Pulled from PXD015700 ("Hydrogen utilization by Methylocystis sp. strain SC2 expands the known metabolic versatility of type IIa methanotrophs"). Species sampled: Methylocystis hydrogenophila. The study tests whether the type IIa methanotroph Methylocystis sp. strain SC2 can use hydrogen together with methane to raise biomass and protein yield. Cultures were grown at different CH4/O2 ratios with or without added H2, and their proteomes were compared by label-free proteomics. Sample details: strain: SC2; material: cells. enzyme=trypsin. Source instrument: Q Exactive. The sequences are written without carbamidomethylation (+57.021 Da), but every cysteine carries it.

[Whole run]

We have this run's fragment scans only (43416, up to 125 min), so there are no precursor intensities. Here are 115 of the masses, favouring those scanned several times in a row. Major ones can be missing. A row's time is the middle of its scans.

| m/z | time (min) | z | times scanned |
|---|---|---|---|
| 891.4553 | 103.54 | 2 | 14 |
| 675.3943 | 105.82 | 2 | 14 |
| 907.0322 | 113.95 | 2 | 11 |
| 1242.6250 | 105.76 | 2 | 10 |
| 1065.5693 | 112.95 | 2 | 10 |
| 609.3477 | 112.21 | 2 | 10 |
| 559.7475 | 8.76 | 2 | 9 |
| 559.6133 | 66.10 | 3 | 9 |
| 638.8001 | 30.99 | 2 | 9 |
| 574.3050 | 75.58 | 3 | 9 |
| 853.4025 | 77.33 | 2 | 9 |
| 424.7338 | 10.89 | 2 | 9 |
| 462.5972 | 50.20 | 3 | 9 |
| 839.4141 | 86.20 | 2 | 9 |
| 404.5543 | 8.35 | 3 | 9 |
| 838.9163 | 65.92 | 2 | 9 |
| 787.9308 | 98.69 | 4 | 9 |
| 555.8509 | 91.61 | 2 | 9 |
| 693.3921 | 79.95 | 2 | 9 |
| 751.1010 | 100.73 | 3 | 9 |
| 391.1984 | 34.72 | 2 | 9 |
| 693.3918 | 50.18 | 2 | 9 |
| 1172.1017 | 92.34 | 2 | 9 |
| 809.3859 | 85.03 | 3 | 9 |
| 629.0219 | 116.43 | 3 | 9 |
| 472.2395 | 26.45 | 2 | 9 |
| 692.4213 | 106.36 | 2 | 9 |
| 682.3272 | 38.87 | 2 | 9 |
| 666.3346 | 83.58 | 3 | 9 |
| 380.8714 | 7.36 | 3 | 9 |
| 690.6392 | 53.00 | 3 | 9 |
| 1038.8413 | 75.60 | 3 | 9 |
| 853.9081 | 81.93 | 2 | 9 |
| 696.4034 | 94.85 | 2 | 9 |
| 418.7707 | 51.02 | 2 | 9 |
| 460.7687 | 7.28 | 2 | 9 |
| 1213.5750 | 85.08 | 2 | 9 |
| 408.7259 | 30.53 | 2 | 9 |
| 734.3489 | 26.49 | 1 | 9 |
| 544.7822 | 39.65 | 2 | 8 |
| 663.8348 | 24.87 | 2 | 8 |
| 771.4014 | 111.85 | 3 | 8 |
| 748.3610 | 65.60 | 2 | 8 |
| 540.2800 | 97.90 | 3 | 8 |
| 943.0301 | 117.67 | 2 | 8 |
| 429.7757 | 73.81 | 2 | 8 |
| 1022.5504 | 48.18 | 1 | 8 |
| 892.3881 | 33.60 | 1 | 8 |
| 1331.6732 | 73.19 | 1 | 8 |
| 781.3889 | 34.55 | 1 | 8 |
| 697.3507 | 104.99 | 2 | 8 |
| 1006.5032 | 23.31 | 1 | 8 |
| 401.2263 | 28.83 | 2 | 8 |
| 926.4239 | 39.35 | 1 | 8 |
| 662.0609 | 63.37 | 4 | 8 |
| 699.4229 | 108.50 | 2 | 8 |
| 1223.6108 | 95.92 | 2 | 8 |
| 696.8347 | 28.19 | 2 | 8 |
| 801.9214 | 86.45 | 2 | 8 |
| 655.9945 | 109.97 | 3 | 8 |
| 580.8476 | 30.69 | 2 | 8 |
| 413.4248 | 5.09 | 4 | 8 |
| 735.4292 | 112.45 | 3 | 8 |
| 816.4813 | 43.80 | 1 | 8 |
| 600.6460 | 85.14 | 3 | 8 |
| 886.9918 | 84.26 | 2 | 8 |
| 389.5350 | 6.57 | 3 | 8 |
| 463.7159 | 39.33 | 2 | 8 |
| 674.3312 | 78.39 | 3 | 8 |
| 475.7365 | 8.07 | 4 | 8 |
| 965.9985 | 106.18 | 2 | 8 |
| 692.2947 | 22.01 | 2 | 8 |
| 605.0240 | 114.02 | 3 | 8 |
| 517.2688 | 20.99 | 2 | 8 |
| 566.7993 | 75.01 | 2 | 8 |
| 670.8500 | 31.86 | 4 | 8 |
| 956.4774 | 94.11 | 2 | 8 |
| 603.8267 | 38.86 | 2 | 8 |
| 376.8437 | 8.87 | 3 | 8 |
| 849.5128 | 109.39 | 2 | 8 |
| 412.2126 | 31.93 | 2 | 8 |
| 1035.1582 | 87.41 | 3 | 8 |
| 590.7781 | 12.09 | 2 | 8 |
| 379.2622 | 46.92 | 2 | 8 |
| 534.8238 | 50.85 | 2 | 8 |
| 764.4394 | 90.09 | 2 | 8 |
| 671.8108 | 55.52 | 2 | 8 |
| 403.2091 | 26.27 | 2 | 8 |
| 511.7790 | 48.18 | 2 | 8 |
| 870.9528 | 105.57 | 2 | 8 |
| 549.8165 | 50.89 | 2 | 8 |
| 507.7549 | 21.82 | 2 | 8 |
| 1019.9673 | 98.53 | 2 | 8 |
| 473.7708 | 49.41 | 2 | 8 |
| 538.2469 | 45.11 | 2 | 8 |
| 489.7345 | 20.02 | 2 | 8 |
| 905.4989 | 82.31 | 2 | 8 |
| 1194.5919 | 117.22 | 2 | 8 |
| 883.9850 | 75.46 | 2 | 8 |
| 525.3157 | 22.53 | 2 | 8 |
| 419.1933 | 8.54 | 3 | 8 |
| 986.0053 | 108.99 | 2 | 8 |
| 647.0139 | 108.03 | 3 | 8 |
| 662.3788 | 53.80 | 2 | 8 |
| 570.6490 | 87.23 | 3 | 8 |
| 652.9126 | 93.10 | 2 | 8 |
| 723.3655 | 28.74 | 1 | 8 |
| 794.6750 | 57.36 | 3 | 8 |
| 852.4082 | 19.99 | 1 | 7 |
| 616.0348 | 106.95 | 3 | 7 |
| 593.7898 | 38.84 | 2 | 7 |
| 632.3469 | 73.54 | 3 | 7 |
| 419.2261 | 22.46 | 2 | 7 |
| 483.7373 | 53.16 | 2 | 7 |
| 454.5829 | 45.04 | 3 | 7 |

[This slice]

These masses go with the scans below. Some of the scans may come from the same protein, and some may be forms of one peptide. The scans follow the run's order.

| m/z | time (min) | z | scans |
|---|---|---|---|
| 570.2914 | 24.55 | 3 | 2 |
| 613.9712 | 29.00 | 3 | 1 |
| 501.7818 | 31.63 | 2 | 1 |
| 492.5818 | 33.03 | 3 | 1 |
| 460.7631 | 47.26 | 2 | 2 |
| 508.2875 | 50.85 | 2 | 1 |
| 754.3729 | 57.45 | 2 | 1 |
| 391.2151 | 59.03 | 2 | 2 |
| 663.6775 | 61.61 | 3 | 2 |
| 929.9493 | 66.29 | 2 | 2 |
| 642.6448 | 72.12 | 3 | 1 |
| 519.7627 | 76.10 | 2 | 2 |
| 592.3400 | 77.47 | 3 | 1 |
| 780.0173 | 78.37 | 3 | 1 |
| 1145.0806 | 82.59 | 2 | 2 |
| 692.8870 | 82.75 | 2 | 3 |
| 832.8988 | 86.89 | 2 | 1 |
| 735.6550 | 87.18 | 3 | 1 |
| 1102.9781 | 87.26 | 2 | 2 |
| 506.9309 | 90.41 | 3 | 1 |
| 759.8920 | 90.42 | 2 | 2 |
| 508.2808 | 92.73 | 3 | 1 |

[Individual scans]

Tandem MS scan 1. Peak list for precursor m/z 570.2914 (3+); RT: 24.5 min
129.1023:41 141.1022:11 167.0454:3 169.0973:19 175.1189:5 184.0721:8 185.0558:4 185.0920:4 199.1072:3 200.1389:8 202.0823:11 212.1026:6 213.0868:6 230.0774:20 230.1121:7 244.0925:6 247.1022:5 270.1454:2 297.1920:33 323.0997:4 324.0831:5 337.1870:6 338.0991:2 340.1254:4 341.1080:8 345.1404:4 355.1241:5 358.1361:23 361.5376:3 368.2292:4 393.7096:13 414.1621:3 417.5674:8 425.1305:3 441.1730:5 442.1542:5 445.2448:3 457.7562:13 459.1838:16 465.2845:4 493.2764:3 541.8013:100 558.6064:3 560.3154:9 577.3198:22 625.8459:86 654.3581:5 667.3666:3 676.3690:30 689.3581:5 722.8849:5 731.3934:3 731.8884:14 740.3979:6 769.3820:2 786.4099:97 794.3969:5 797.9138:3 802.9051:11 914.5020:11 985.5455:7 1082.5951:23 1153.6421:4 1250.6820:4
Annotated peaks: y_10^2 at 541.80 | y_7 at 786.41 | y_12^2 at 625.85 | internal PAK at 297.19 | y_13^2 at 676.37 | b_3 at 358.14 | y_10 at 1082.60 | y_11^2 at 577.32 | b_2 at 230.08 | internal PA at 169.10 | b_4 at 459.18 | y_14-NH3^2 at 731.89 | y_7^2 at 393.71 | y_8^2 at 457.76 | y_8 at 914.50 | internal PA-CO at 141.10 | a_2 at 202.08 | y_5 at 560.32 | b_3-NH3 at 341.11 | internal AK at 200.14 | y_9 at 985.55 | internal QT at 230.11 | internal PAPA at 337.19 | internal QT-H2O at 212.10 | internal DQ at 244.09 | y_14^2 at 740.40 | b_4-NH3 at 442.15 | y_1 at 175.12 | y_6 at 689.36 | b_4-H2O at 441.17 | b_3-H2O at 340.13 | internal PAPAK at 465.28 | y_11 at 1153.64 | internal DQT at 345.14 | internal APAK at 368.23 | y_12 at 1250.68 | y_14-H2O^2 at 731.39 | internal TP at 199.11 | y_13-H2O^2 at 667.37 | y_9^2 at 493.28 | y_15^2 at 797.91 | internal TPA at 270.15 | y_7-NH3 at 769.38
Sequences that fit:
* NDQTPAPAKPESQGLR, confident, 99%

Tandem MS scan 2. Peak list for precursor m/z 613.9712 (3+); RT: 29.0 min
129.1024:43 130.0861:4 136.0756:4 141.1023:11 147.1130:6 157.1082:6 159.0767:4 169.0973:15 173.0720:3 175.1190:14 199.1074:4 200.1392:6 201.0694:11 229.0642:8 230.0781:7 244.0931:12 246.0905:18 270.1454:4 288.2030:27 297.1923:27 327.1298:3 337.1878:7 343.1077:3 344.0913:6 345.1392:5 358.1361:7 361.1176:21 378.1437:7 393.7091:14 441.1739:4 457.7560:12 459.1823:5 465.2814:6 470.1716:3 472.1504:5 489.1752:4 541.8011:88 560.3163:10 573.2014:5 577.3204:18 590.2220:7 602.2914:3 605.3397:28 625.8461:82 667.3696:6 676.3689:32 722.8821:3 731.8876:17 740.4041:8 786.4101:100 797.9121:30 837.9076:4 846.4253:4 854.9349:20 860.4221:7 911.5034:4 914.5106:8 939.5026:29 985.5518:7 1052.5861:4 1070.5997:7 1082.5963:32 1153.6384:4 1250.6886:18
Against scan 1, the neutral mass is about 131.04 Da heavier. Shared peaks include that scan's y_10^2, y_11, y_11^2, y_12, y_12^2, y_13^2, y_14^2 and y_15^2. Shifted by that mass: scan 1's b_2 to 361.12 (b_3 here), b_3 to 489.18 (b_4 here), b_4 to 590.22 (b_5 here).
Annotated peaks: y_7 at 786.41 | y_10^2 at 541.80 | y_12^2 at 625.85 | y_10 at 1082.60 | y_13^2 at 676.37 | y_15^2 at 797.91 | internal PAK at 297.19 | y_2 at 288.20 | b_3 at 361.12 | y_16^2 at 854.93 | b_2 at 246.09 | y_12 at 1250.69 | y_11^2 at 577.32 | y_14-NH3^2 at 731.89 | internal PA at 169.10 | y_1 at 175.12 | y_7^2 at 393.71 | internal DQ at 244.09 | y_8^2 at 457.76 | internal PA-CO at 141.10 | y_5 at 560.32 | y_14^2 at 740.40 | b_2-NH3 at 229.06 | y_8 at 914.51 | internal PAPA at 337.19 | y_9 at 985.55 | internal ND at 230.08 | b_5 at 590.22 | internal NDQ at 358.14 | b_3-NH3 at 344.09 | internal PAPAK at 465.28 | internal AK at 200.14 | y_13-H2O^2 at 667.37 | y_1-H2O at 157.11 | internal DQT at 345.14 | internal NDQT at 459.18 | b_5-NH3 at 573.20 | b_4-NH3 at 472.15 | y_16-NH3^2 at 846.43 | y_11 at 1153.64 | b_4 at 489.18 | internal TP at 199.11 | internal TPA at 270.15 | b_3-H2O at 343.11 | internal DQT-H2O at 327.13
Sequences that fit:
* MNDQTPAPAKPESQGLR, confident, 99%

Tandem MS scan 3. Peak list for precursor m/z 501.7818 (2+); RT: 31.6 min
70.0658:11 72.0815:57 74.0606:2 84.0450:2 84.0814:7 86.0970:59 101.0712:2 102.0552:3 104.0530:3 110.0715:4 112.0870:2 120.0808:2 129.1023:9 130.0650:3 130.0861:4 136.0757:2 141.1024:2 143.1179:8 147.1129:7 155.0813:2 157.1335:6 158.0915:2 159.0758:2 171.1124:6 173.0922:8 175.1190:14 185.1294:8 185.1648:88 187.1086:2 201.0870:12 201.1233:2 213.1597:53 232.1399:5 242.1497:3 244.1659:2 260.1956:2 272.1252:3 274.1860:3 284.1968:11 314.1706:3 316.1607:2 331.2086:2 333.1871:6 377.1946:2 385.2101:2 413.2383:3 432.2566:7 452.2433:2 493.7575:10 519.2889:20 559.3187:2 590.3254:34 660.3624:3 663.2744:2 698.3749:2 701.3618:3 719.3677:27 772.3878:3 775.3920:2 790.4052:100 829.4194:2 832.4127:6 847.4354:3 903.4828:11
Annotated peaks: y_8 at 790.41 | a_2 at 185.16 | imm(L/I) at 86.10 | imm(V) at 72.08 | b_2 at 213.16 | y_6 at 590.33 | y_7 at 719.37 | y_5 at 519.29 | y_1 at 175.12 | internal AE at 201.09 | b_3 at 284.20 | y_9 at 903.48 | internal AE-CO at 173.09 | internal LA at 185.13 | y_4 at 432.26 | y_3 at 333.19 | internal LA-CO at 157.13 | y_2 at 232.14 | y_7-H2O at 701.36 | imm(E) at 102.06 | internal AEA at 272.13 | internal LAE at 314.17 | y_8-H2O at 772.39 | b_4 at 413.24 | internal LAEA at 385.21 | y_1-NH3 at 158.09 | imm(R-NH3) at 112.09 | y_3-NH3 at 316.16 | internal VT at 201.12 | imm(E-H2O) at 84.05 | internal AS at 159.08 | imm(T) at 74.06 | y_9^2 at 452.24 | internal SV at 187.11
Sequences that fit:
* VLAEASVTGR, confident, 99%
Looks chimeric with: VAGDTIDVGR, charge 2, m/z 501.76; its peaks: b_2 at 171.11 | y_3 at 331.21 | y_5 at 559.32 | y_6 at 660.36 | y_7 at 775.39 | y_8 at 832.41

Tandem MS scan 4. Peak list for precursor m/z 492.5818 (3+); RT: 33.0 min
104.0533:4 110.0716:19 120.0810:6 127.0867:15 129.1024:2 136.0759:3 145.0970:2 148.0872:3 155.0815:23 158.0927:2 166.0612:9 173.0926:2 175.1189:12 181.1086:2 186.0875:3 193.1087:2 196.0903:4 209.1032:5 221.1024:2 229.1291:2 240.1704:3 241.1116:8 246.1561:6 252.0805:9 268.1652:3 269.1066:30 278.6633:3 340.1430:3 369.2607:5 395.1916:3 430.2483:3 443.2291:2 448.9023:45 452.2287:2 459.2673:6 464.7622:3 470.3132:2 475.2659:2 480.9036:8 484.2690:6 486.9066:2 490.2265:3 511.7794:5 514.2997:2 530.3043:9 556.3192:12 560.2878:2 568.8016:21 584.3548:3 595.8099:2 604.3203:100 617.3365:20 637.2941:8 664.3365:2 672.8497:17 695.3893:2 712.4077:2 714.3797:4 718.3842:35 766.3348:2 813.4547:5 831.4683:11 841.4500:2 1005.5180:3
Annotated peaks: y_11^2 at 604.32 | y_12^3 at 448.90 | b_2 at 269.11 | internal PG at 155.08 | y_10^2 at 568.80 | imm(H) at 110.07 | y_12^2 at 672.85 | internal PG-CO at 127.09 | y_6 at 556.32 | y_1 at 175.12 | a_2 at 241.11 | y_2 at 246.16 | imm(F) at 120.08 | y_5 at 459.27 | y_9^2 at 511.78 | internal HA at 209.10 | imm(M) at 104.05 | b_3 at 340.14 | imm(Y) at 136.08 | y_8^2 at 430.25 | internal AN at 186.09 | y_9-NH3 at 1005.52 | y_6^2 at 278.66 | y_11-NH3^2 at 595.81 | prec-NH3^3 at 486.91 | y_1-NH3 at 158.09 | y_2-NH3 at 229.13 | y_12-NH3^2 at 664.34 | y_10-NH3^2 at 560.29 | internal HA-CO at 181.11 | y_7-NH3 at 695.39
Sequences that fit:
* MHANYFRPGGVAR, confident, 99%

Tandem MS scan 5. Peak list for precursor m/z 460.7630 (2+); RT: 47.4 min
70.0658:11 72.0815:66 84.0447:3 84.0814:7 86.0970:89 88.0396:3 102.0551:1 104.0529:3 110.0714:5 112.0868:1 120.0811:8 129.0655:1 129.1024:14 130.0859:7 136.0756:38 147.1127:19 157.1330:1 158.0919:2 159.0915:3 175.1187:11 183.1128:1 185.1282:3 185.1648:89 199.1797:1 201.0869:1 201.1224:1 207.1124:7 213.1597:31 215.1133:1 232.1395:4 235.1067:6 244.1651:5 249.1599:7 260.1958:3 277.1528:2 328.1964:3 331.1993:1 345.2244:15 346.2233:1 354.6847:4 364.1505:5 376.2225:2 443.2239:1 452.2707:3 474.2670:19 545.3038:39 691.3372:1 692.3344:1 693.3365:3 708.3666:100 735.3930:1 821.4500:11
Annotated peaks: y_6 at 708.37 | imm(L/I) at 86.10 | a_2 at 185.16 | imm(V) at 72.08 | y_5 at 545.30 | imm(Y) at 136.08 | b_2 at 213.16 | y_4 at 474.27 | y_3 at 345.22 | y_7 at 821.45 | y_1 at 175.12 | internal LY-CO at 249.16 | internal YA-CO at 207.11 | internal YA at 235.11 | internal YAE at 364.15 | y_2 at 232.14 | y_6^2 at 354.68 | imm(E-H2O) at 84.04 | y_3-NH3 at 328.20 | y_1-NH3 at 158.09 | internal LY at 277.15 | b_3 at 376.22 | imm(E) at 102.06 | imm(R-NH3) at 112.09 | y_2-NH3 at 215.11 | internal AE at 201.09 | y_6-NH3 at 691.34
Sequences that fit:
* VLYAEIGR, confident, 99%

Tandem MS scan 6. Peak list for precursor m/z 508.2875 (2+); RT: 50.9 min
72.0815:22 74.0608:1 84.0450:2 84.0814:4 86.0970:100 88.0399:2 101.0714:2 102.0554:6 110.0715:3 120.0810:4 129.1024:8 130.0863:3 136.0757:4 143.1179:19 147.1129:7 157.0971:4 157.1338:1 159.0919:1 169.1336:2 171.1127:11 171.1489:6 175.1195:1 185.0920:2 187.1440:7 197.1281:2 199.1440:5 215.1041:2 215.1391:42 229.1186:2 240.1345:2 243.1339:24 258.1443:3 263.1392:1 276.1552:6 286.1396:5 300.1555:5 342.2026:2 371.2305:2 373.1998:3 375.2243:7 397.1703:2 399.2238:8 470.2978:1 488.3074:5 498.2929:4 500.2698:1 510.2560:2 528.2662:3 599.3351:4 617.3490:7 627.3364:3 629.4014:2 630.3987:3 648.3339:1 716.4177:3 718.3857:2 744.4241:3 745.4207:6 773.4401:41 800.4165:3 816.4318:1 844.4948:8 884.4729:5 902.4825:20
Annotated peaks: imm(L/I) at 86.10 | a_2 at 215.14 | y_7 at 773.44 | b_2 at 243.13 | imm(V) at 72.08 | y_8 at 902.48 | y_1-H2O at 129.10 | b_4 at 399.22 | y_5 at 617.35 | y_3 at 375.22 | y_1 at 147.11 | y_2 at 276.16 | imm(E) at 102.06 | y_4 at 488.31 | y_8-H2O at 884.47 | internal EGV at 286.14 | b_3 at 300.16 | imm(K-NH3) at 84.08 | internal GV at 157.10 | y_5-H2O at 599.34 | y_2-H2O at 258.14 | b_5 at 528.27 | y_1-NH3 at 130.09 | y_6 at 716.42 | a_4 at 371.23 | b_5-H2O at 510.26 | imm(E-H2O) at 84.05 | internal VEL at 342.20 | internal VE at 229.12 | a_5 at 500.27 | y_4-H2O at 470.30
Sequences that fit:
* IEGVELVEK, confident, 99%

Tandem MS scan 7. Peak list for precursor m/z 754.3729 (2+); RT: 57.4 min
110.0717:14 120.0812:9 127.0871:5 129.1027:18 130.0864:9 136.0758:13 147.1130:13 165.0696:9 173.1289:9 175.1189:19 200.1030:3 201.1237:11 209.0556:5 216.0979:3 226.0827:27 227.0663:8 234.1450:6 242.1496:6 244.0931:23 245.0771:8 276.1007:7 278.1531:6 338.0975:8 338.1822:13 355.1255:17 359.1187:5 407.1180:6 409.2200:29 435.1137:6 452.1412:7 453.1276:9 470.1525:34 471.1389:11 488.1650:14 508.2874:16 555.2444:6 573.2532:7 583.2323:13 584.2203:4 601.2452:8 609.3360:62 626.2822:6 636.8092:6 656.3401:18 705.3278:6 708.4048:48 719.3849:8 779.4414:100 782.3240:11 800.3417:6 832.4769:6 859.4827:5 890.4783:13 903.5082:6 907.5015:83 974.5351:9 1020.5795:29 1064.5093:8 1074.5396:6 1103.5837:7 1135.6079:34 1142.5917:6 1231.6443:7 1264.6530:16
Annotated peaks: y_7 at 779.44 | y_8 at 907.50 | y_5 at 609.34 | y_6 at 708.40 | y_10 at 1135.61 | b_4-H2O at 470.15 | y_3 at 409.22 | y_9 at 1020.58 | b_2-H2O at 226.08 | b_2 at 244.09 | y_1 at 175.12 | b_3-H2O at 355.13 | y_4 at 508.29 | y_11 at 1264.65 | b_4 at 488.17 | imm(Y) at 136.08 | y_2 at 338.18 | b_5-H2O at 583.23 | y_8-NH3 at 890.48 | b_4-NH3 at 471.14 | b_7-H2O at 782.32 | internal VT at 201.12 | internal VT-CO at 173.13 | internal ED at 245.08 | b_2-NH3 at 227.07 | b_5 at 601.25 | a_5 at 573.25 | internal LQ at 242.15 | b_7 at 800.34 | internal NED at 359.12 | b_5-NH3 at 584.22 | a_2 at 216.10 | internal QA at 200.10
Sequences that fit:
* ENEDLQAVTVAYR, confident, 99%

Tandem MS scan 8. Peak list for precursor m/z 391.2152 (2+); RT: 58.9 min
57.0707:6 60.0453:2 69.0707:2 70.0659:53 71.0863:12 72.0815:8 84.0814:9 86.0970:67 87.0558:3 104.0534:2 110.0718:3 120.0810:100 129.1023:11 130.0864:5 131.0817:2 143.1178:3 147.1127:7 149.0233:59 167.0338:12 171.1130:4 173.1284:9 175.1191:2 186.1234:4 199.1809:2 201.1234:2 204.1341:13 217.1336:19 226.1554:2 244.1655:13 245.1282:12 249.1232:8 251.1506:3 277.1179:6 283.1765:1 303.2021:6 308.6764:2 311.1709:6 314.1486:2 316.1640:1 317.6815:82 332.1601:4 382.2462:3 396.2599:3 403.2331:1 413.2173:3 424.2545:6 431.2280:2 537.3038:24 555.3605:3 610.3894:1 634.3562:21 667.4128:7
Annotated peaks: imm(F) at 120.08 | y_6^2 at 317.68 | imm(P) at 70.07 | y_5 at 537.30 | y_6 at 634.36 | a_2 at 217.13 | y_2 at 204.13 | b_2 at 245.13 | y_1-H2O at 129.10 | imm(K-NH3) at 84.08 | imm(V) at 72.08 | y_1 at 147.11 | y_3 at 303.20 | y_1-NH3 at 130.09 | y_2-H2O at 186.12 | internal PFS at 332.16 | y_6-H2O^2 at 308.68 | internal PFS-H2O at 314.15 | internal PFSV at 431.23 | imm(S) at 60.05
Sequences that fit:
* FPFSVGK, probable, 95%

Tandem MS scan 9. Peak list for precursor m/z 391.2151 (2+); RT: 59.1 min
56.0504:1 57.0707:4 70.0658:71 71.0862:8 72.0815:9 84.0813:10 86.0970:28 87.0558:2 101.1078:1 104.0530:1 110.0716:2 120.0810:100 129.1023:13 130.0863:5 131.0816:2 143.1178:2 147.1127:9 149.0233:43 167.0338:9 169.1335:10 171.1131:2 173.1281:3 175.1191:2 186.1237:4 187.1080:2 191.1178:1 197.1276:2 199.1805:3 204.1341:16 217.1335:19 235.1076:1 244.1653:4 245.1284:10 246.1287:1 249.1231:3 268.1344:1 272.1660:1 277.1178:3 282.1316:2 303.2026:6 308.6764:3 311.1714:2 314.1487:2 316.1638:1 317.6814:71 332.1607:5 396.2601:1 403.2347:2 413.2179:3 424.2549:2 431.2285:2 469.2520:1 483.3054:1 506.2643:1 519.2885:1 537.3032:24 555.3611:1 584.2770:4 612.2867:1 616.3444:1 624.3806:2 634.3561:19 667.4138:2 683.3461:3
The same precursor as scan 8 and at about the same time. Recurring here: scan 8's b_2, y_1, y_2, y_3, y_5, y_6 and y_6^2.
Annotated peaks: imm(F) at 120.08 | y_6^2 at 317.68 | imm(P) at 70.07 | y_5 at 537.30 | a_2 at 217.13 | y_6 at 634.36 | y_2 at 204.13 | y_1-H2O at 129.10 | imm(K-NH3) at 84.08 | b_2 at 245.13 | y_1 at 147.11 | imm(V) at 72.08 | y_3 at 303.20 | internal PFS at 332.16 | y_1-NH3 at 130.09 | y_2-H2O at 186.12 | y_6-H2O^2 at 308.68 | internal PFS-H2O at 314.15 | internal PFSV at 431.23 | y_2-NH3 at 187.11 | internal FS at 235.11 | y_5-H2O at 519.29 | imm(K) at 101.11 | y_6-H2O at 616.34
Sequences that fit:
* FPFSVGK, probable, 95%

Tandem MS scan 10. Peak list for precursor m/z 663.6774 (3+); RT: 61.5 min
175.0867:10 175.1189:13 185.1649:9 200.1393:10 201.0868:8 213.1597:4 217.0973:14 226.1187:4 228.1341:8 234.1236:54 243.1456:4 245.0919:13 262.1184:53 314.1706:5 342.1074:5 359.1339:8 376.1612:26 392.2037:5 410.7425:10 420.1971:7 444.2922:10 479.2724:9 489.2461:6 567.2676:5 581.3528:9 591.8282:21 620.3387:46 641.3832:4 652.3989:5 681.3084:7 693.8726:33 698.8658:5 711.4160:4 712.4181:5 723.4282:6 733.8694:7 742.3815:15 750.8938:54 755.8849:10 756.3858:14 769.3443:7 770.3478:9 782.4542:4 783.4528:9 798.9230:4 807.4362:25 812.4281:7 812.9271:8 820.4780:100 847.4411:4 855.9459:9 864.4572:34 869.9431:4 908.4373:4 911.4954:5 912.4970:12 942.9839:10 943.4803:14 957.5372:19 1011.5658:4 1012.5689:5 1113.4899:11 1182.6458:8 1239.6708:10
Annotated peaks: y_8 at 820.48 | y_14^2 at 750.89 | a_2 at 234.12 | b_2 at 262.12 | y_12^2 at 620.34 | y_16^2 at 864.46 | y_13^2 at 693.87 | b_3 at 376.16 | y_15^2 at 807.44 | y_11^2 at 591.83 | y_9 at 957.54 | y_14-NH3^2 at 742.38 | b_2-NH3 at 245.09 | y_1 at 175.12 | internal NI-CO at 200.14 | y_4 at 444.29 | y_8^2 at 410.74 | y_12 at 1239.67 | y_16-NH3^2 at 855.95 | y_5 at 581.35 | y_9^2 at 479.27 | internal VL-CO at 185.16 | b_3-NH3 at 359.13 | y_11 at 1182.65 | internal NI at 228.13 | internal GPQH at 420.20 | b_4 at 489.25 | y_7 at 723.43 | internal PQ at 226.12 | internal VL at 213.16 | y_15-NH3^2 at 798.92
Sequences that fit:
* NFNINFGPQHPAAHGVLR, confident, 99%

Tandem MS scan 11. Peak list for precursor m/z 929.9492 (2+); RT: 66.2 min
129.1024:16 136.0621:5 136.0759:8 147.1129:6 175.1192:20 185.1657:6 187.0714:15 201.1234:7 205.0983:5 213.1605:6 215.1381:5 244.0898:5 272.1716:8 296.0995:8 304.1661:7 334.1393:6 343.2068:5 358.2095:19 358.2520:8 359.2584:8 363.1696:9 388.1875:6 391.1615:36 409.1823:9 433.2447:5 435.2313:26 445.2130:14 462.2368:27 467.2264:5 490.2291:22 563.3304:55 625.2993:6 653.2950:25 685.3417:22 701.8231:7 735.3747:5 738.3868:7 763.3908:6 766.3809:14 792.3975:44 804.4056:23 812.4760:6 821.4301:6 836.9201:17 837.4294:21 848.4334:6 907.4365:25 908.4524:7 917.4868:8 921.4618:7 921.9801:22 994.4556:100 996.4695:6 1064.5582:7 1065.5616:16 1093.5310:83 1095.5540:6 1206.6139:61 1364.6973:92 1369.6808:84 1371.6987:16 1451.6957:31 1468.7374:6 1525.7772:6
Annotated peaks: y_9 at 994.46 | y_12 at 1369.68 | y_10 at 1093.53 | y_11 at 1206.61 | y_4 at 563.33 | y_7 at 792.40 | b_4 at 391.16 | y_13-NH3 at 1451.70 | a_5 at 462.24 | y_3 at 435.23 | b_6 at 653.30 | y_8 at 907.44 | b_5 at 490.23 | y_12^2 at 685.34 | y_15^2 iso1 at 837.43 | y_1 at 175.12 | y_15^2 at 836.92 | b_2 at 187.07 | b_7 at 766.38 | y_8-H2O^2 at 445.21 | a_4 at 363.17 | imm(Y) at 136.08 | a_7 at 738.39 | internal FGV at 304.17 | y_13 at 1468.74 | y_14 at 1525.78 | y_14^2 at 763.39 | internal LV at 213.16 | internal LV-CO at 185.17 | a_6 at 625.30 | b_3 at 334.14 | internal GVYL at 433.24 | y_6 at 735.37 | internal FG at 205.10 | internal FGVY at 467.23
Sequences that fit:
* GEFGVYLVSDGGDKPYR, confident, 99%

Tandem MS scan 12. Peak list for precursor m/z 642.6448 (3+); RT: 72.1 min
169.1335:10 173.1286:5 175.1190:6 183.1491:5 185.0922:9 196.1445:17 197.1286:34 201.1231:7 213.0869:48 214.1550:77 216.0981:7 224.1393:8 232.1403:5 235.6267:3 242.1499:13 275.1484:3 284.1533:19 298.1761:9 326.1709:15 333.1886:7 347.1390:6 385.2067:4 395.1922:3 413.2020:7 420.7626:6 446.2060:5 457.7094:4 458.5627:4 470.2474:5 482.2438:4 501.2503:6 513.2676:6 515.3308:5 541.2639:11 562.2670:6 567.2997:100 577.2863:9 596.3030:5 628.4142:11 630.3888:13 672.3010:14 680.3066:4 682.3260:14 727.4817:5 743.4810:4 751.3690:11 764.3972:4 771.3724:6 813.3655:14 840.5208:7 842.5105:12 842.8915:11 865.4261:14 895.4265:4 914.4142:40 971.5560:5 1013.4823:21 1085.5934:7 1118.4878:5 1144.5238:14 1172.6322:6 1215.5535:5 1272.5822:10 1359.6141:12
Annotated peaks: -
Sequences that fit: no confident match

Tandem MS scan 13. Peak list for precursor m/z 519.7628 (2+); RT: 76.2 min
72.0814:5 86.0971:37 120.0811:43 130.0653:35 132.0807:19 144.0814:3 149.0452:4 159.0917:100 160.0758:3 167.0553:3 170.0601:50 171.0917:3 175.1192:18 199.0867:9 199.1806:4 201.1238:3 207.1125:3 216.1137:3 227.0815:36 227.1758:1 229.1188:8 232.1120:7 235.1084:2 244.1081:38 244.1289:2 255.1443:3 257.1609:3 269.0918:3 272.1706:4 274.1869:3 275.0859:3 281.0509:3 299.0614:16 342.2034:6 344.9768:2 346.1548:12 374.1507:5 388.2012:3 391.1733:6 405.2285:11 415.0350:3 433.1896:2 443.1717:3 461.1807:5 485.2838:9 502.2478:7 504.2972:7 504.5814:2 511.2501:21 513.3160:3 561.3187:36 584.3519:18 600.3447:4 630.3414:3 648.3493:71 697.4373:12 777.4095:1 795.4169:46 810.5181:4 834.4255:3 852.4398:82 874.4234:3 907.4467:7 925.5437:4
Annotated peaks: imm(W) at 159.09 | y_8 at 852.44 | y_6 at 648.35 | y_7 at 795.42 | imm(F) at 120.08 | b_2 at 244.11 | y_5 at 561.32 | prec-NH3^2 at 511.25 | y_1 at 175.12 | y_3 at 405.23 | y_4 at 504.30 | b_3 at 391.17 | imm(V) at 72.08 | y_2 at 274.19 | y_8-H2O at 834.43 | y_3-NH3 at 388.20 | y_2-NH3 at 257.16 | y_6-H2O at 630.34 | internal FS-CO at 207.11 | a_2 at 216.11 | internal FS at 235.11 | internal SGV at 244.13 | y_7-H2O at 777.41
Sequences that fit:
* WGFSGVMVR, confident, 99%

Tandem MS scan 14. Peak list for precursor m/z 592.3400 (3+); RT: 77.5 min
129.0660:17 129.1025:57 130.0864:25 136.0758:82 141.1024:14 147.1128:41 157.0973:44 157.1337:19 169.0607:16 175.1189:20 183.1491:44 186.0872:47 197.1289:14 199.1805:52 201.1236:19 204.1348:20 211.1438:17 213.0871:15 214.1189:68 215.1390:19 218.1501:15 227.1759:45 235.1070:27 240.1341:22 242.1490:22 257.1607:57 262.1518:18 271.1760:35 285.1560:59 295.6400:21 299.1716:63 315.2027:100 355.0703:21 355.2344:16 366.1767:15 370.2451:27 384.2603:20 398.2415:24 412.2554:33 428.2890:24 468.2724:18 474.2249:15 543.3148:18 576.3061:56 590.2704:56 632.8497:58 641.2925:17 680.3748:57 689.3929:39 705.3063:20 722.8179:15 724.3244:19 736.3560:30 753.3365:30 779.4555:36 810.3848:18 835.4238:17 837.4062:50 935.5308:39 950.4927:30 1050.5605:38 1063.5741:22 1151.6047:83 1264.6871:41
Annotated peaks: y_3 at 315.20 | y_11 at 1151.60 | b_3 at 214.12 | internal GGAI at 299.17 | b_4 at 285.16 | y_12^2 at 632.85 | y_6 at 680.37 | a_2 at 129.10 | a_4 at 257.16 | y_11^2 at 576.31 | internal IL-CO at 199.18 | internal GGA at 186.09 | internal IL at 227.18 | b_2 at 157.10 | internal IP-CO at 183.15 | y_1 at 147.11 | y_12 at 1264.69 | y_9 at 935.53 | y_13^2 at 689.39 | y_10 at 1050.56 | a_5 at 370.25 | y_1-NH3 at 130.09 | b_5 at 398.24 | y_4 at 428.29 | internal GAI at 242.15 | internal LT at 215.14 | y_2-NH3 at 201.12 | y_5 at 543.31 | y_9^2 at 468.27 | internal GA at 129.07 | internal IP at 211.14 | internal GAIL at 355.23 | y_2 at 218.15 | internal HDI at 366.18 | internal LT-H2O at 197.13
Sequences that fit:
* VGGAILLTDGVVHDIPAK, confident, 99%

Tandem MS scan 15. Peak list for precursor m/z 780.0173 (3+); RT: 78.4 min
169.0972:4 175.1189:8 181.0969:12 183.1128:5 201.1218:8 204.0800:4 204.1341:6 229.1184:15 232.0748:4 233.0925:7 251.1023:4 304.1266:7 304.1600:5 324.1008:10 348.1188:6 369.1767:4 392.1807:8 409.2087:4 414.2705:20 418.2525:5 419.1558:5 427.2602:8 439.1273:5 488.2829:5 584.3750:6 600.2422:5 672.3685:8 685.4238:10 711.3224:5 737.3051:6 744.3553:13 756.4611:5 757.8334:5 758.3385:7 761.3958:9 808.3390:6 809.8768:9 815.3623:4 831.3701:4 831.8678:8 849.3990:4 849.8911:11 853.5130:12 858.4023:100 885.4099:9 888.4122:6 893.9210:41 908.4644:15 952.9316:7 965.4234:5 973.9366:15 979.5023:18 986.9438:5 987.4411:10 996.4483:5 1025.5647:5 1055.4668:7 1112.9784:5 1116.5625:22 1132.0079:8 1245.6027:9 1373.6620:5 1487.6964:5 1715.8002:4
Annotated peaks: y_14^2 at 858.40 | y_15^2 at 893.92 | y_9 at 1116.56 | y_8 at 979.50 | y_7 at 908.46 | b_2 at 229.12 | y_16^2 at 973.94 | y_12^2 at 744.36 | y_14-NH3^2 at 849.89 | internal YC at 324.10 | y_10 at 1245.60 | y_6 at 761.40 | y_13^2 at 809.88 | y_15-NH3^2 at 885.41 | a_2 at 201.12 | y_1 at 175.12 | b_3 at 392.18 | y_17^2 at 1055.47 | internal PMNQEH at 737.31 | y_4 at 488.28 | y_16-NH3^2 at 965.42 | internal PMNQE at 600.24 | internal DYC at 439.13 | y_11 at 1373.66 | y_18^2 at 1112.98 | y_2 at 304.16 | y_12 at 1487.70 | internal CA-CO at 204.08 | internal CA at 232.07 | internal AP at 169.10 | y_14 at 1715.80 | y_14-H2O^2 at 849.40
Sequences that fit:
* LDYCAPMNQEHAFCLAIER, confident, 99%

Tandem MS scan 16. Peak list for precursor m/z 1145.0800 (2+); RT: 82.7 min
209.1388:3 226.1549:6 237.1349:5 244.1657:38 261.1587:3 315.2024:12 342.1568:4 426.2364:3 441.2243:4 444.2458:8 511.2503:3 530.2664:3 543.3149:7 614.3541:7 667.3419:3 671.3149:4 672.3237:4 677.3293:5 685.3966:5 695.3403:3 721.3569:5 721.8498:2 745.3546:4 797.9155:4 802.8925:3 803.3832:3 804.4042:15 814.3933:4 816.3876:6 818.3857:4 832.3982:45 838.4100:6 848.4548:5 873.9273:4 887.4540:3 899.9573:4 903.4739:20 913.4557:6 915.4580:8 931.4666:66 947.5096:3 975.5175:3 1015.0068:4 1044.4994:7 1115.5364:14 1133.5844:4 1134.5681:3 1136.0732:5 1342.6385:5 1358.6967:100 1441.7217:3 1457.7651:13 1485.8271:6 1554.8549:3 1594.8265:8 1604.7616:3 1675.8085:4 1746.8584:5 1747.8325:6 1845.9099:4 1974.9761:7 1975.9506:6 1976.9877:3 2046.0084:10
Annotated peaks: y_13 at 1358.70 | b_8 at 931.47 | b_7 at 832.40 | y_2 at 244.17 | a_8 at 903.47 | a_7 at 804.40 | y_14 at 1457.77 | y_3 at 315.20 | b_19 at 2046.01 | y_4 at 444.25 | y_15 at 1594.83 | y_5 at 543.31 | y_6 at 614.35 | b_18 at 1974.98 | b_15^2 at 838.41 | y_2-H2O at 226.15 | b_8-H2O at 913.46 | prec-H2O^2 at 1136.07 | b_12 at 1342.64 | y_8 at 848.45 | y_7 at 685.40 | internal HV at 237.13 | b_16 at 1746.86 | b_13^2 at 721.36 | b_6-H2O at 677.33 | b_16^2 at 873.93 | y_17^2 at 899.96 | b_15 at 1675.81 | b_17 at 1845.91 | y_11 at 1133.58 | y_15^2 at 797.92 | internal GFHV at 441.22 | y_19^2 at 1015.01 | internal GFH at 342.16 | b_7-H2O at 814.39 | b_13 at 1441.72 | internal HV-CO at 209.14 | b_6 at 695.34 | internal PQGEV at 511.25 | a_6 at 667.34 | b_14^2 at 802.89 | b_14 at 1604.76 | y_9 at 947.51 | y_4-H2O at 426.24 | b_2 at 261.16 | b_5-H2O at 530.27
Sequences that fit:
* LFTEGFHVPQGEVYAAVEAPK, confident, 99%

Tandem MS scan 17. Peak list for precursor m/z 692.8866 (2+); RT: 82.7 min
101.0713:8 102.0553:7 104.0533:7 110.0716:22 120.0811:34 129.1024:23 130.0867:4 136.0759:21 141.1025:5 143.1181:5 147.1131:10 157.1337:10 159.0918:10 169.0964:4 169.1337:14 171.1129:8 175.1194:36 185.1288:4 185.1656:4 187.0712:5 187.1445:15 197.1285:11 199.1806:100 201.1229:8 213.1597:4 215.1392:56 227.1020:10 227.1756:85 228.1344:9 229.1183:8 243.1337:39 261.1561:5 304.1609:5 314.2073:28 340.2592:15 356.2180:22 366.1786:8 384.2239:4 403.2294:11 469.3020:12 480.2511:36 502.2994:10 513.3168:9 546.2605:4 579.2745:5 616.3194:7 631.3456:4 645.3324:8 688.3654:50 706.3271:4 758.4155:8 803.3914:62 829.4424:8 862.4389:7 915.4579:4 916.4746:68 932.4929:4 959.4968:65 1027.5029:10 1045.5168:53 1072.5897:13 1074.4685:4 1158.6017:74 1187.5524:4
Annotated peaks: a_2 at 199.18 | b_2 at 227.18 | y_10 at 1158.60 | y_8 at 916.47 | y_7 at 803.39 | internal LE-CO at 215.14 | y_9 at 1045.52 | y_6 at 688.37 | internal LE at 243.13 | y_1 at 175.12 | internal ILE at 356.22 | b_3 at 340.26 | b_4 at 469.30 | y_3 at 403.23 | y_4 at 502.30 | y_9-H2O at 1027.50 | internal LD at 229.12 | internal LD-CO at 201.12 | imm(E) at 102.06 | internal GE at 187.07 | y_2 at 304.16 | y_5 at 631.35
Sequences that fit:
* LILELDGEVVER, confident, 99%

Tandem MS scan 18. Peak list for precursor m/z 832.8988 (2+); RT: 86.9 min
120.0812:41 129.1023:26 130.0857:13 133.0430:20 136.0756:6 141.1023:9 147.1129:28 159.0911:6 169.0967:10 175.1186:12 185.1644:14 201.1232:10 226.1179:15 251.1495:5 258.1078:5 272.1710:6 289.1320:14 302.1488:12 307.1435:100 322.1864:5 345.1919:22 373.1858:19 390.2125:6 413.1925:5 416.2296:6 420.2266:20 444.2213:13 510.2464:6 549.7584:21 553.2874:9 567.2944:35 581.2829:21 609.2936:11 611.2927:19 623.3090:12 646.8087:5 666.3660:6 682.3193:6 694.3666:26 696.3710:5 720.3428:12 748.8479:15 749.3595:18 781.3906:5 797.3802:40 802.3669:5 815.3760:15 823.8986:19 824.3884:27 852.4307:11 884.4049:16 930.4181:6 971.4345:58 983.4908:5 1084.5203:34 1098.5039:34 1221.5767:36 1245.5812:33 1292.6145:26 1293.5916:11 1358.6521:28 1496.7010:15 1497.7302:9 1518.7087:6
Annotated peaks: y_2 at 307.14 | y_8 at 971.43 | imm(F) at 120.08 | y_14^2 at 797.38 | y_10 at 1221.58 | y_4 at 567.29 | b_11 at 1098.50 | y_9 at 1084.52 | b_12 at 1245.58 | b_13 at 1358.65 | y_1 at 147.11 | prec-NH3^2 at 824.39 | b_7 at 694.37 | y_1-H2O at 129.10 | y_11 at 1292.61 | a_4 at 345.19 | b_6 at 581.28 | b_11^2 at 549.76 | y_3 at 420.23 | imm(C(cam)) at 133.04 | b_4 at 373.19 | y_10^2 at 611.29 | prec-H2O^2 at 823.90 | y_7 at 884.40 | b_3 at 226.12 | y_13^2 at 748.85 | y_13 at 1496.70 | y_2-H2O at 289.13 | y_1-NH3 at 130.09 | b_5 at 444.22 | internal PGF at 302.15 | y_12^2 at 720.34 | b_9 at 852.43 | b_2 at 169.10 | internal LS at 201.12 | a_2 at 141.10 | a_6 at 553.29 | y_5 at 682.32 | internal PGFAH at 510.25 | a_5 at 416.23 | b_14 at 1518.71 | y_11^2 at 646.81 | internal AHL at 322.19 | internal HL at 251.15 | b_8 at 781.39 | b_10 at 983.49 | internal GFAH at 413.19
Sequences that fit:
* APGFAHLSAMDFLCK, confident, 99%

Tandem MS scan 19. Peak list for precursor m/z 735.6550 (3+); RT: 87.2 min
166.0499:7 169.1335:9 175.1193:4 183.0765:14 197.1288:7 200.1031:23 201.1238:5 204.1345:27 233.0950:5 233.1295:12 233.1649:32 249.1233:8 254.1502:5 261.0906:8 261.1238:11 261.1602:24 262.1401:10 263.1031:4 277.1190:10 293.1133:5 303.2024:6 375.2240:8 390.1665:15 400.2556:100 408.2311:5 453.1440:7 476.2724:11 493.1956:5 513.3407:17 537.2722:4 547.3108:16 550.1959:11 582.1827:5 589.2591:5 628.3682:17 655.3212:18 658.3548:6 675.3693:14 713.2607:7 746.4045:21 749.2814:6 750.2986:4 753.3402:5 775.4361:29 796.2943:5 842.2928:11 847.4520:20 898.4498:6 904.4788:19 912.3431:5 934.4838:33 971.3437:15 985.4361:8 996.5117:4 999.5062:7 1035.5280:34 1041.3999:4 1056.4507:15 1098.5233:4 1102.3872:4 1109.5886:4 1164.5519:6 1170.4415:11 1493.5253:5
Annotated peaks: y_4 at 400.26 | y_9 at 1035.53 | y_7 at 775.44 | y_2 at 204.13 | b_2 at 200.10 | y_8 at 904.48 | y_6 at 628.37 | y_5 at 513.34 | internal PYE at 390.17 | b_2-NH3 at 183.08 | internal PY-CO at 233.13 | internal PYEC at 550.20 | b_9 at 1170.44 | internal PY at 261.12 | internal EF at 277.12 | internal PV-CO at 169.13 | internal EM at 261.09 | internal EF-CO at 249.12 | internal PYECY at 713.26 | internal PV at 197.13 | internal YEC at 453.14 | y_3 at 303.20 | y_10 at 1164.55 | internal ECYE at 582.18 | internal YE at 293.11 | b_5 at 589.26 | internal PVG at 254.15 | internal EM-CO at 233.10 | b_8 at 1041.40 | internal FD at 263.10
Sequences that fit:
* AQPYECYEEMEFDIPVGK, confident, 99%
Looks chimeric with: IFFETDSTDLTSTAQATLDK, charge 3, m/z 735.36; its peaks: b_2 at 261.16 | y_2 at 262.14 | y_3 at 375.22 | b_3 at 408.23 | y_4 at 476.27 | b_4 at 537.27 | y_5 at 547.31 | y_6 at 675.37 | y_7 at 746.40 | y_8 at 847.45 | y_9 at 934.48 | b_9 at 1056.45

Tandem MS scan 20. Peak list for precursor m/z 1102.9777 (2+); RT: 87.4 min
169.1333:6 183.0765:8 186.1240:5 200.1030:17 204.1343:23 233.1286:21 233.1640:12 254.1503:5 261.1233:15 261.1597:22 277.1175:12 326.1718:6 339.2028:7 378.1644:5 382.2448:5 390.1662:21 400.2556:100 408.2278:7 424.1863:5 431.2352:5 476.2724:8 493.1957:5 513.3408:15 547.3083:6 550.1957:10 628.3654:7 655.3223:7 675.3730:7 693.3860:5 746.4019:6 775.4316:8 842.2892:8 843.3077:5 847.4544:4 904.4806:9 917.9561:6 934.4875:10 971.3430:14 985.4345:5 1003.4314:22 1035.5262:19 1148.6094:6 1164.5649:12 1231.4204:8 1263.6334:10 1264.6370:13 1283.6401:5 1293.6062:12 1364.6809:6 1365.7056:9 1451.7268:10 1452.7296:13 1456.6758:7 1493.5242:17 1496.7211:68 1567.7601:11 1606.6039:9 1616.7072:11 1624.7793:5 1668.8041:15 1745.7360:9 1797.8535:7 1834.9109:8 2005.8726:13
The same neutral mass as scan 19, in a different charge state and at about the same time. Recurring here: scan 19's y_2, y_4, y_5, y_6, y_7, y_8, y_9 and y_10.
Annotated peaks: y_4 at 400.26 | y_2 at 204.13 | y_16^2 at 1003.43 | internal PYE at 390.17 | y_9 at 1035.53 | b_2 at 200.10 | y_5 at 513.34 | y_16 at 2005.87 | y_11 at 1293.61 | y_10 at 1164.56 | y_13 at 1616.71 | internal PYEC at 550.20 | y_8 at 904.48 | y_14 at 1745.74 | b_2-NH3 at 183.08 | y_7 at 775.43 | y_12 at 1456.68 | y_6 at 628.37 | internal DIP at 326.17 | internal PVG at 254.15 | y_4-H2O at 382.24 | y_2-H2O at 186.12
Sequences that fit:
* AQPYECYEEMEFDIPVGK, confident, 99%
Looks chimeric with: IFFETDSTDLTSTAQATLDK, charge 2, m/z 1102.53; its peaks: b_2 at 261.16 | b_3 at 408.23 | y_4 at 476.27 | y_5 at 547.31 | y_6 at 675.37 | y_7 at 746.40 | y_8 at 847.45 | y_9 at 934.49 | y_14 at 1451.73

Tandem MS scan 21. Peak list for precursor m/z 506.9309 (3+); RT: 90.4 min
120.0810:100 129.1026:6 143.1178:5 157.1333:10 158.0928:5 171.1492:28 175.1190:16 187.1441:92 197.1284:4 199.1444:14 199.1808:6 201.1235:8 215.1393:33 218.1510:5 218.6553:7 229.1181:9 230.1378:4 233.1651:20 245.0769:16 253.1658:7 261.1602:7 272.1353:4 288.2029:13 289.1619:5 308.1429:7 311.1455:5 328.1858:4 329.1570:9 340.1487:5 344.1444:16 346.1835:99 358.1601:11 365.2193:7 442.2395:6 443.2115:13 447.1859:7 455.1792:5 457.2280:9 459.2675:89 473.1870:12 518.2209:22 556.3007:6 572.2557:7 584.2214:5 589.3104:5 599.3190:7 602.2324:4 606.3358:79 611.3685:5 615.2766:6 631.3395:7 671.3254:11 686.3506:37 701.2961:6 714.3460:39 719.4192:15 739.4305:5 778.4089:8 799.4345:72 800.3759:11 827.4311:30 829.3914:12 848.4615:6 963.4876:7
Annotated peaks: imm(F) at 120.08 | y_3 at 346.18 | y_4 at 459.27 | y_5 at 606.34 | a_2 at 171.15 | internal LF-CO at 233.17 | internal VED at 344.14 | internal ED at 245.08 | y_1 at 175.12 | y_6 at 719.42 | b_2 at 199.14 | b_4 at 443.21 | internal EDLD at 473.19 | b_6 at 671.33 | internal EDL at 358.16 | internal VE at 229.12 | y_3-NH3 at 329.16 | internal VEDL at 457.23 | internal VE-CO at 201.12 | internal LF at 261.16 | y_8 at 963.49 | b_5 at 556.30 | y_4-NH3 at 442.24 | y_7 at 848.46 | y_1-NH3 at 158.09 | internal EDL-H2O at 340.15 | y_5-NH3 at 589.31 | y_2 at 289.16 | b_3 at 328.19 | y_4^2 at 230.14 | y_2-NH3 at 272.14
Sequences that fit:
* VVEDLDELFIGNR, confident, 99%

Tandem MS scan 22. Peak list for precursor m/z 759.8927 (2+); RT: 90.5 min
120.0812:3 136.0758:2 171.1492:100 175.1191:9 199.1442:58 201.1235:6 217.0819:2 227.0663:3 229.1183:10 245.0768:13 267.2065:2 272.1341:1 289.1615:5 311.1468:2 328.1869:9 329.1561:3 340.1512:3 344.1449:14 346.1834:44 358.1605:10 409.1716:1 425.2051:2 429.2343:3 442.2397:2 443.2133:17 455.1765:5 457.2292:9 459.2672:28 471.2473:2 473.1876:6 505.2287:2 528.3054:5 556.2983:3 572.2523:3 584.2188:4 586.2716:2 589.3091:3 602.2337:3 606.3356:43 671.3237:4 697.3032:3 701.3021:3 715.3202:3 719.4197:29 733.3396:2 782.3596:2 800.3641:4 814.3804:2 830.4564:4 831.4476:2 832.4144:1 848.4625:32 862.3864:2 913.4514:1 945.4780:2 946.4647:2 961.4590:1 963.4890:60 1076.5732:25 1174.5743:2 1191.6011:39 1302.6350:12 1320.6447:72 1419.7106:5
Same neutral mass as scan 21, at another charge and at about the same time. The peaks in common include that scan's y_1, y_2, y_3, y_4, y_5, y_6, y_7 and y_8.
Annotated peaks: a_2 at 171.15 | y_11 at 1320.64 | y_8 at 963.49 | b_2 at 199.14 | y_3 at 346.18 | y_5 at 606.34 | y_10 at 1191.60 | y_7 at 848.46 | y_6 at 719.42 | y_4 at 459.27 | y_9 at 1076.57 | b_4 at 443.21 | internal VED at 344.14 | internal ED at 245.08 | y_11-H2O at 1302.64 | internal VE at 229.12 | internal EDL at 358.16 | internal VEDL at 457.23 | b_3 at 328.19 | y_1 at 175.12 | internal EDLD at 473.19 | internal VE-CO at 201.12 | y_12 at 1419.71 | a_5 at 528.31 | y_2 at 289.16 | y_7-H2O at 830.46 | b_7 at 800.36 | b_6 at 671.32 | internal EDL-H2O at 340.15 | b_5 at 556.30 | y_3-NH3 at 329.16 | y_5-NH3 at 589.31 | internal ED-H2O at 227.07 | imm(F) at 120.08 | y_10-NH3 at 1174.57 | internal ED-CO at 217.08 | y_8-H2O at 945.48 | y_4-NH3 at 442.24 | internal LDEL at 471.25 | y_8-NH3 at 946.46 | b_4-H2O at 425.21 | b_7-H2O at 782.36 | internal DELF at 505.23 | b_8 at 913.45 | y_2-NH3 at 272.13
Sequences that fit:
* VVEDLDELFIGNR, confident, 99%

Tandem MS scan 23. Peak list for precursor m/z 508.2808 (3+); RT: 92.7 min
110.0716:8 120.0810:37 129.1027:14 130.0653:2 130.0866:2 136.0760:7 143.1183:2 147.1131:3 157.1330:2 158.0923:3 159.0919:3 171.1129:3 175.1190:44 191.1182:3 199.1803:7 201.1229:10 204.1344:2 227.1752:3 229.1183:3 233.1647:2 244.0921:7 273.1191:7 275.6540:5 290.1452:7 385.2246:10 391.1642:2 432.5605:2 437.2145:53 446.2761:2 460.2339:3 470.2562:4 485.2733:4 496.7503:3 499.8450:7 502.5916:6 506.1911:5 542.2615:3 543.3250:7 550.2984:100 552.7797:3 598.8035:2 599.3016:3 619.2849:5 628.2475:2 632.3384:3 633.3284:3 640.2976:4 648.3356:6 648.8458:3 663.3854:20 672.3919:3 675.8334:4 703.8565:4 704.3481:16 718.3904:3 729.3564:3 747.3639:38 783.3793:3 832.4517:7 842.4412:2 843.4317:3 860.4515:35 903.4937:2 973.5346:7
Annotated peaks: y_4 at 550.30 | y_3 at 437.21 | y_1 at 175.12 | b_6 at 747.36 | imm(F) at 120.08 | b_7 at 860.45 | y_5 at 663.39 | internal DL-CO at 201.12 | internal LI-CO at 199.18 | a_7 at 832.45 | y_2 at 290.15 | y_2-NH3 at 273.12 | b_8 at 973.53 | internal NE at 244.09 | internal NEFD at 506.19 | y_4^2 at 275.65 | b_4 at 485.27 | internal DL at 229.12 | b_6-H2O at 729.36 | b_7-NH3 at 843.43 | y_1-NH3 at 158.09 | b_5 at 632.34 | internal LI at 227.18 | b_7-H2O at 842.44 | internal NEF at 391.16
Sequences that fit:
* KINEFDLIIFDR, confident, 99%

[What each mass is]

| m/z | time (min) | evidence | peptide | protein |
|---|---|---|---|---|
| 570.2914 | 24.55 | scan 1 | NDQTPAPAKPESQGLR | nuoD |
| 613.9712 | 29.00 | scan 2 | MNDQTPAPAKPESQGLR | nuoD |
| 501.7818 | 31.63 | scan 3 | VLAEASVTGR | a variant or close relative of moaC |
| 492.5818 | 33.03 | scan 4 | MHANYFRPGGVAR | nuoD |
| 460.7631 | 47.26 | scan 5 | VLYAEIGR | nuoD |
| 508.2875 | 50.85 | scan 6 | IEGVELVEK | moaC |
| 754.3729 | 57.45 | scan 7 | ENEDLQAVTVAYR | Uncharacterized protein (A0ABX6EHI5) |
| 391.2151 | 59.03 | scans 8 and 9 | FPFSVGK | Uncharacterized protein (A0ABX6EHI5) |
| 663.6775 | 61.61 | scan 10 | NFNINFGPQHPAAHGVLR | nuoD |
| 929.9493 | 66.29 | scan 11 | GEFGVYLVSDGGDKPYR | nuoD |
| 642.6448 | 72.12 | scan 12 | unknown | - |
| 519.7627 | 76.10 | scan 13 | WGFSGVMVR | nuoD |
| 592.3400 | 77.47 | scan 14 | VGGAILLTDGVVHDIPAK | Glutamine amidotransferase domain-containing protein (A0A3G8M3E9) |
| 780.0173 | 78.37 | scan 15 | LDYCAPMNQEHAFCLAIER | nuoD |
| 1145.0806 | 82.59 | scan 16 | LFTEGFHVPQGEVYAAVEAPK | nuoD |
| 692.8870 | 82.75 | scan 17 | LILELDGEVVER | nuoD |
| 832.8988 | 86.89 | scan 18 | APGFAHLSAMDFLCK | nuoD |
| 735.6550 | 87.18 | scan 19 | AQPYECYEEMEFDIPVGK | nuoD |
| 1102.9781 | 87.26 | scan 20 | AQPYECYEEMEFDIPVGK | nuoD |
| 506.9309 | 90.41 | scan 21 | VVEDLDELFIGNR | nuoD |
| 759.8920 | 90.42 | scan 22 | VVEDLDELFIGNR | nuoD |
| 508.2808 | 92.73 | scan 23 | KINEFDLIIFDR | Glutamine amidotransferase domain-containing protein (A0A3G8M3E9) |

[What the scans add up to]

- Scans 1, 2, 4, 5, 10, 11, 13, 15, 16, 17, 18, 19, 20, 21 and 22: 13 peptides of NADH-quinone oxidoreductase subunit D (nuoD, A0A3G8M0D9, Methylocystis rosea). These scans cover residues 1-47, 78-96, 111-118, 161-173, 193-205, 225-233, 244-261, 327-364 and 369-383 of its 406 residues.
- Scans 3 and 6: 2 peptides of Cyclic pyranopterin monophosphate synthase (moaC, A0A9W6GU57, Methylocystis echinoides) or of its close relatives.
- Scans 7, 8 and 9: 2 peptides of Uncharacterized protein (F7D13_04880, A0ABX6EHI5, Methylocystis rosea). These scans cover residues 122-134 and 174-180 of its 242 residues.
- Scans 14 and 23: 2 peptides of Glutamine amidotransferase domain-containing protein (EHO51_06735, A0A3G8M3E9, Methylocystis rosea). These scans cover residues 141-158 and 341-352 of its 692 residues.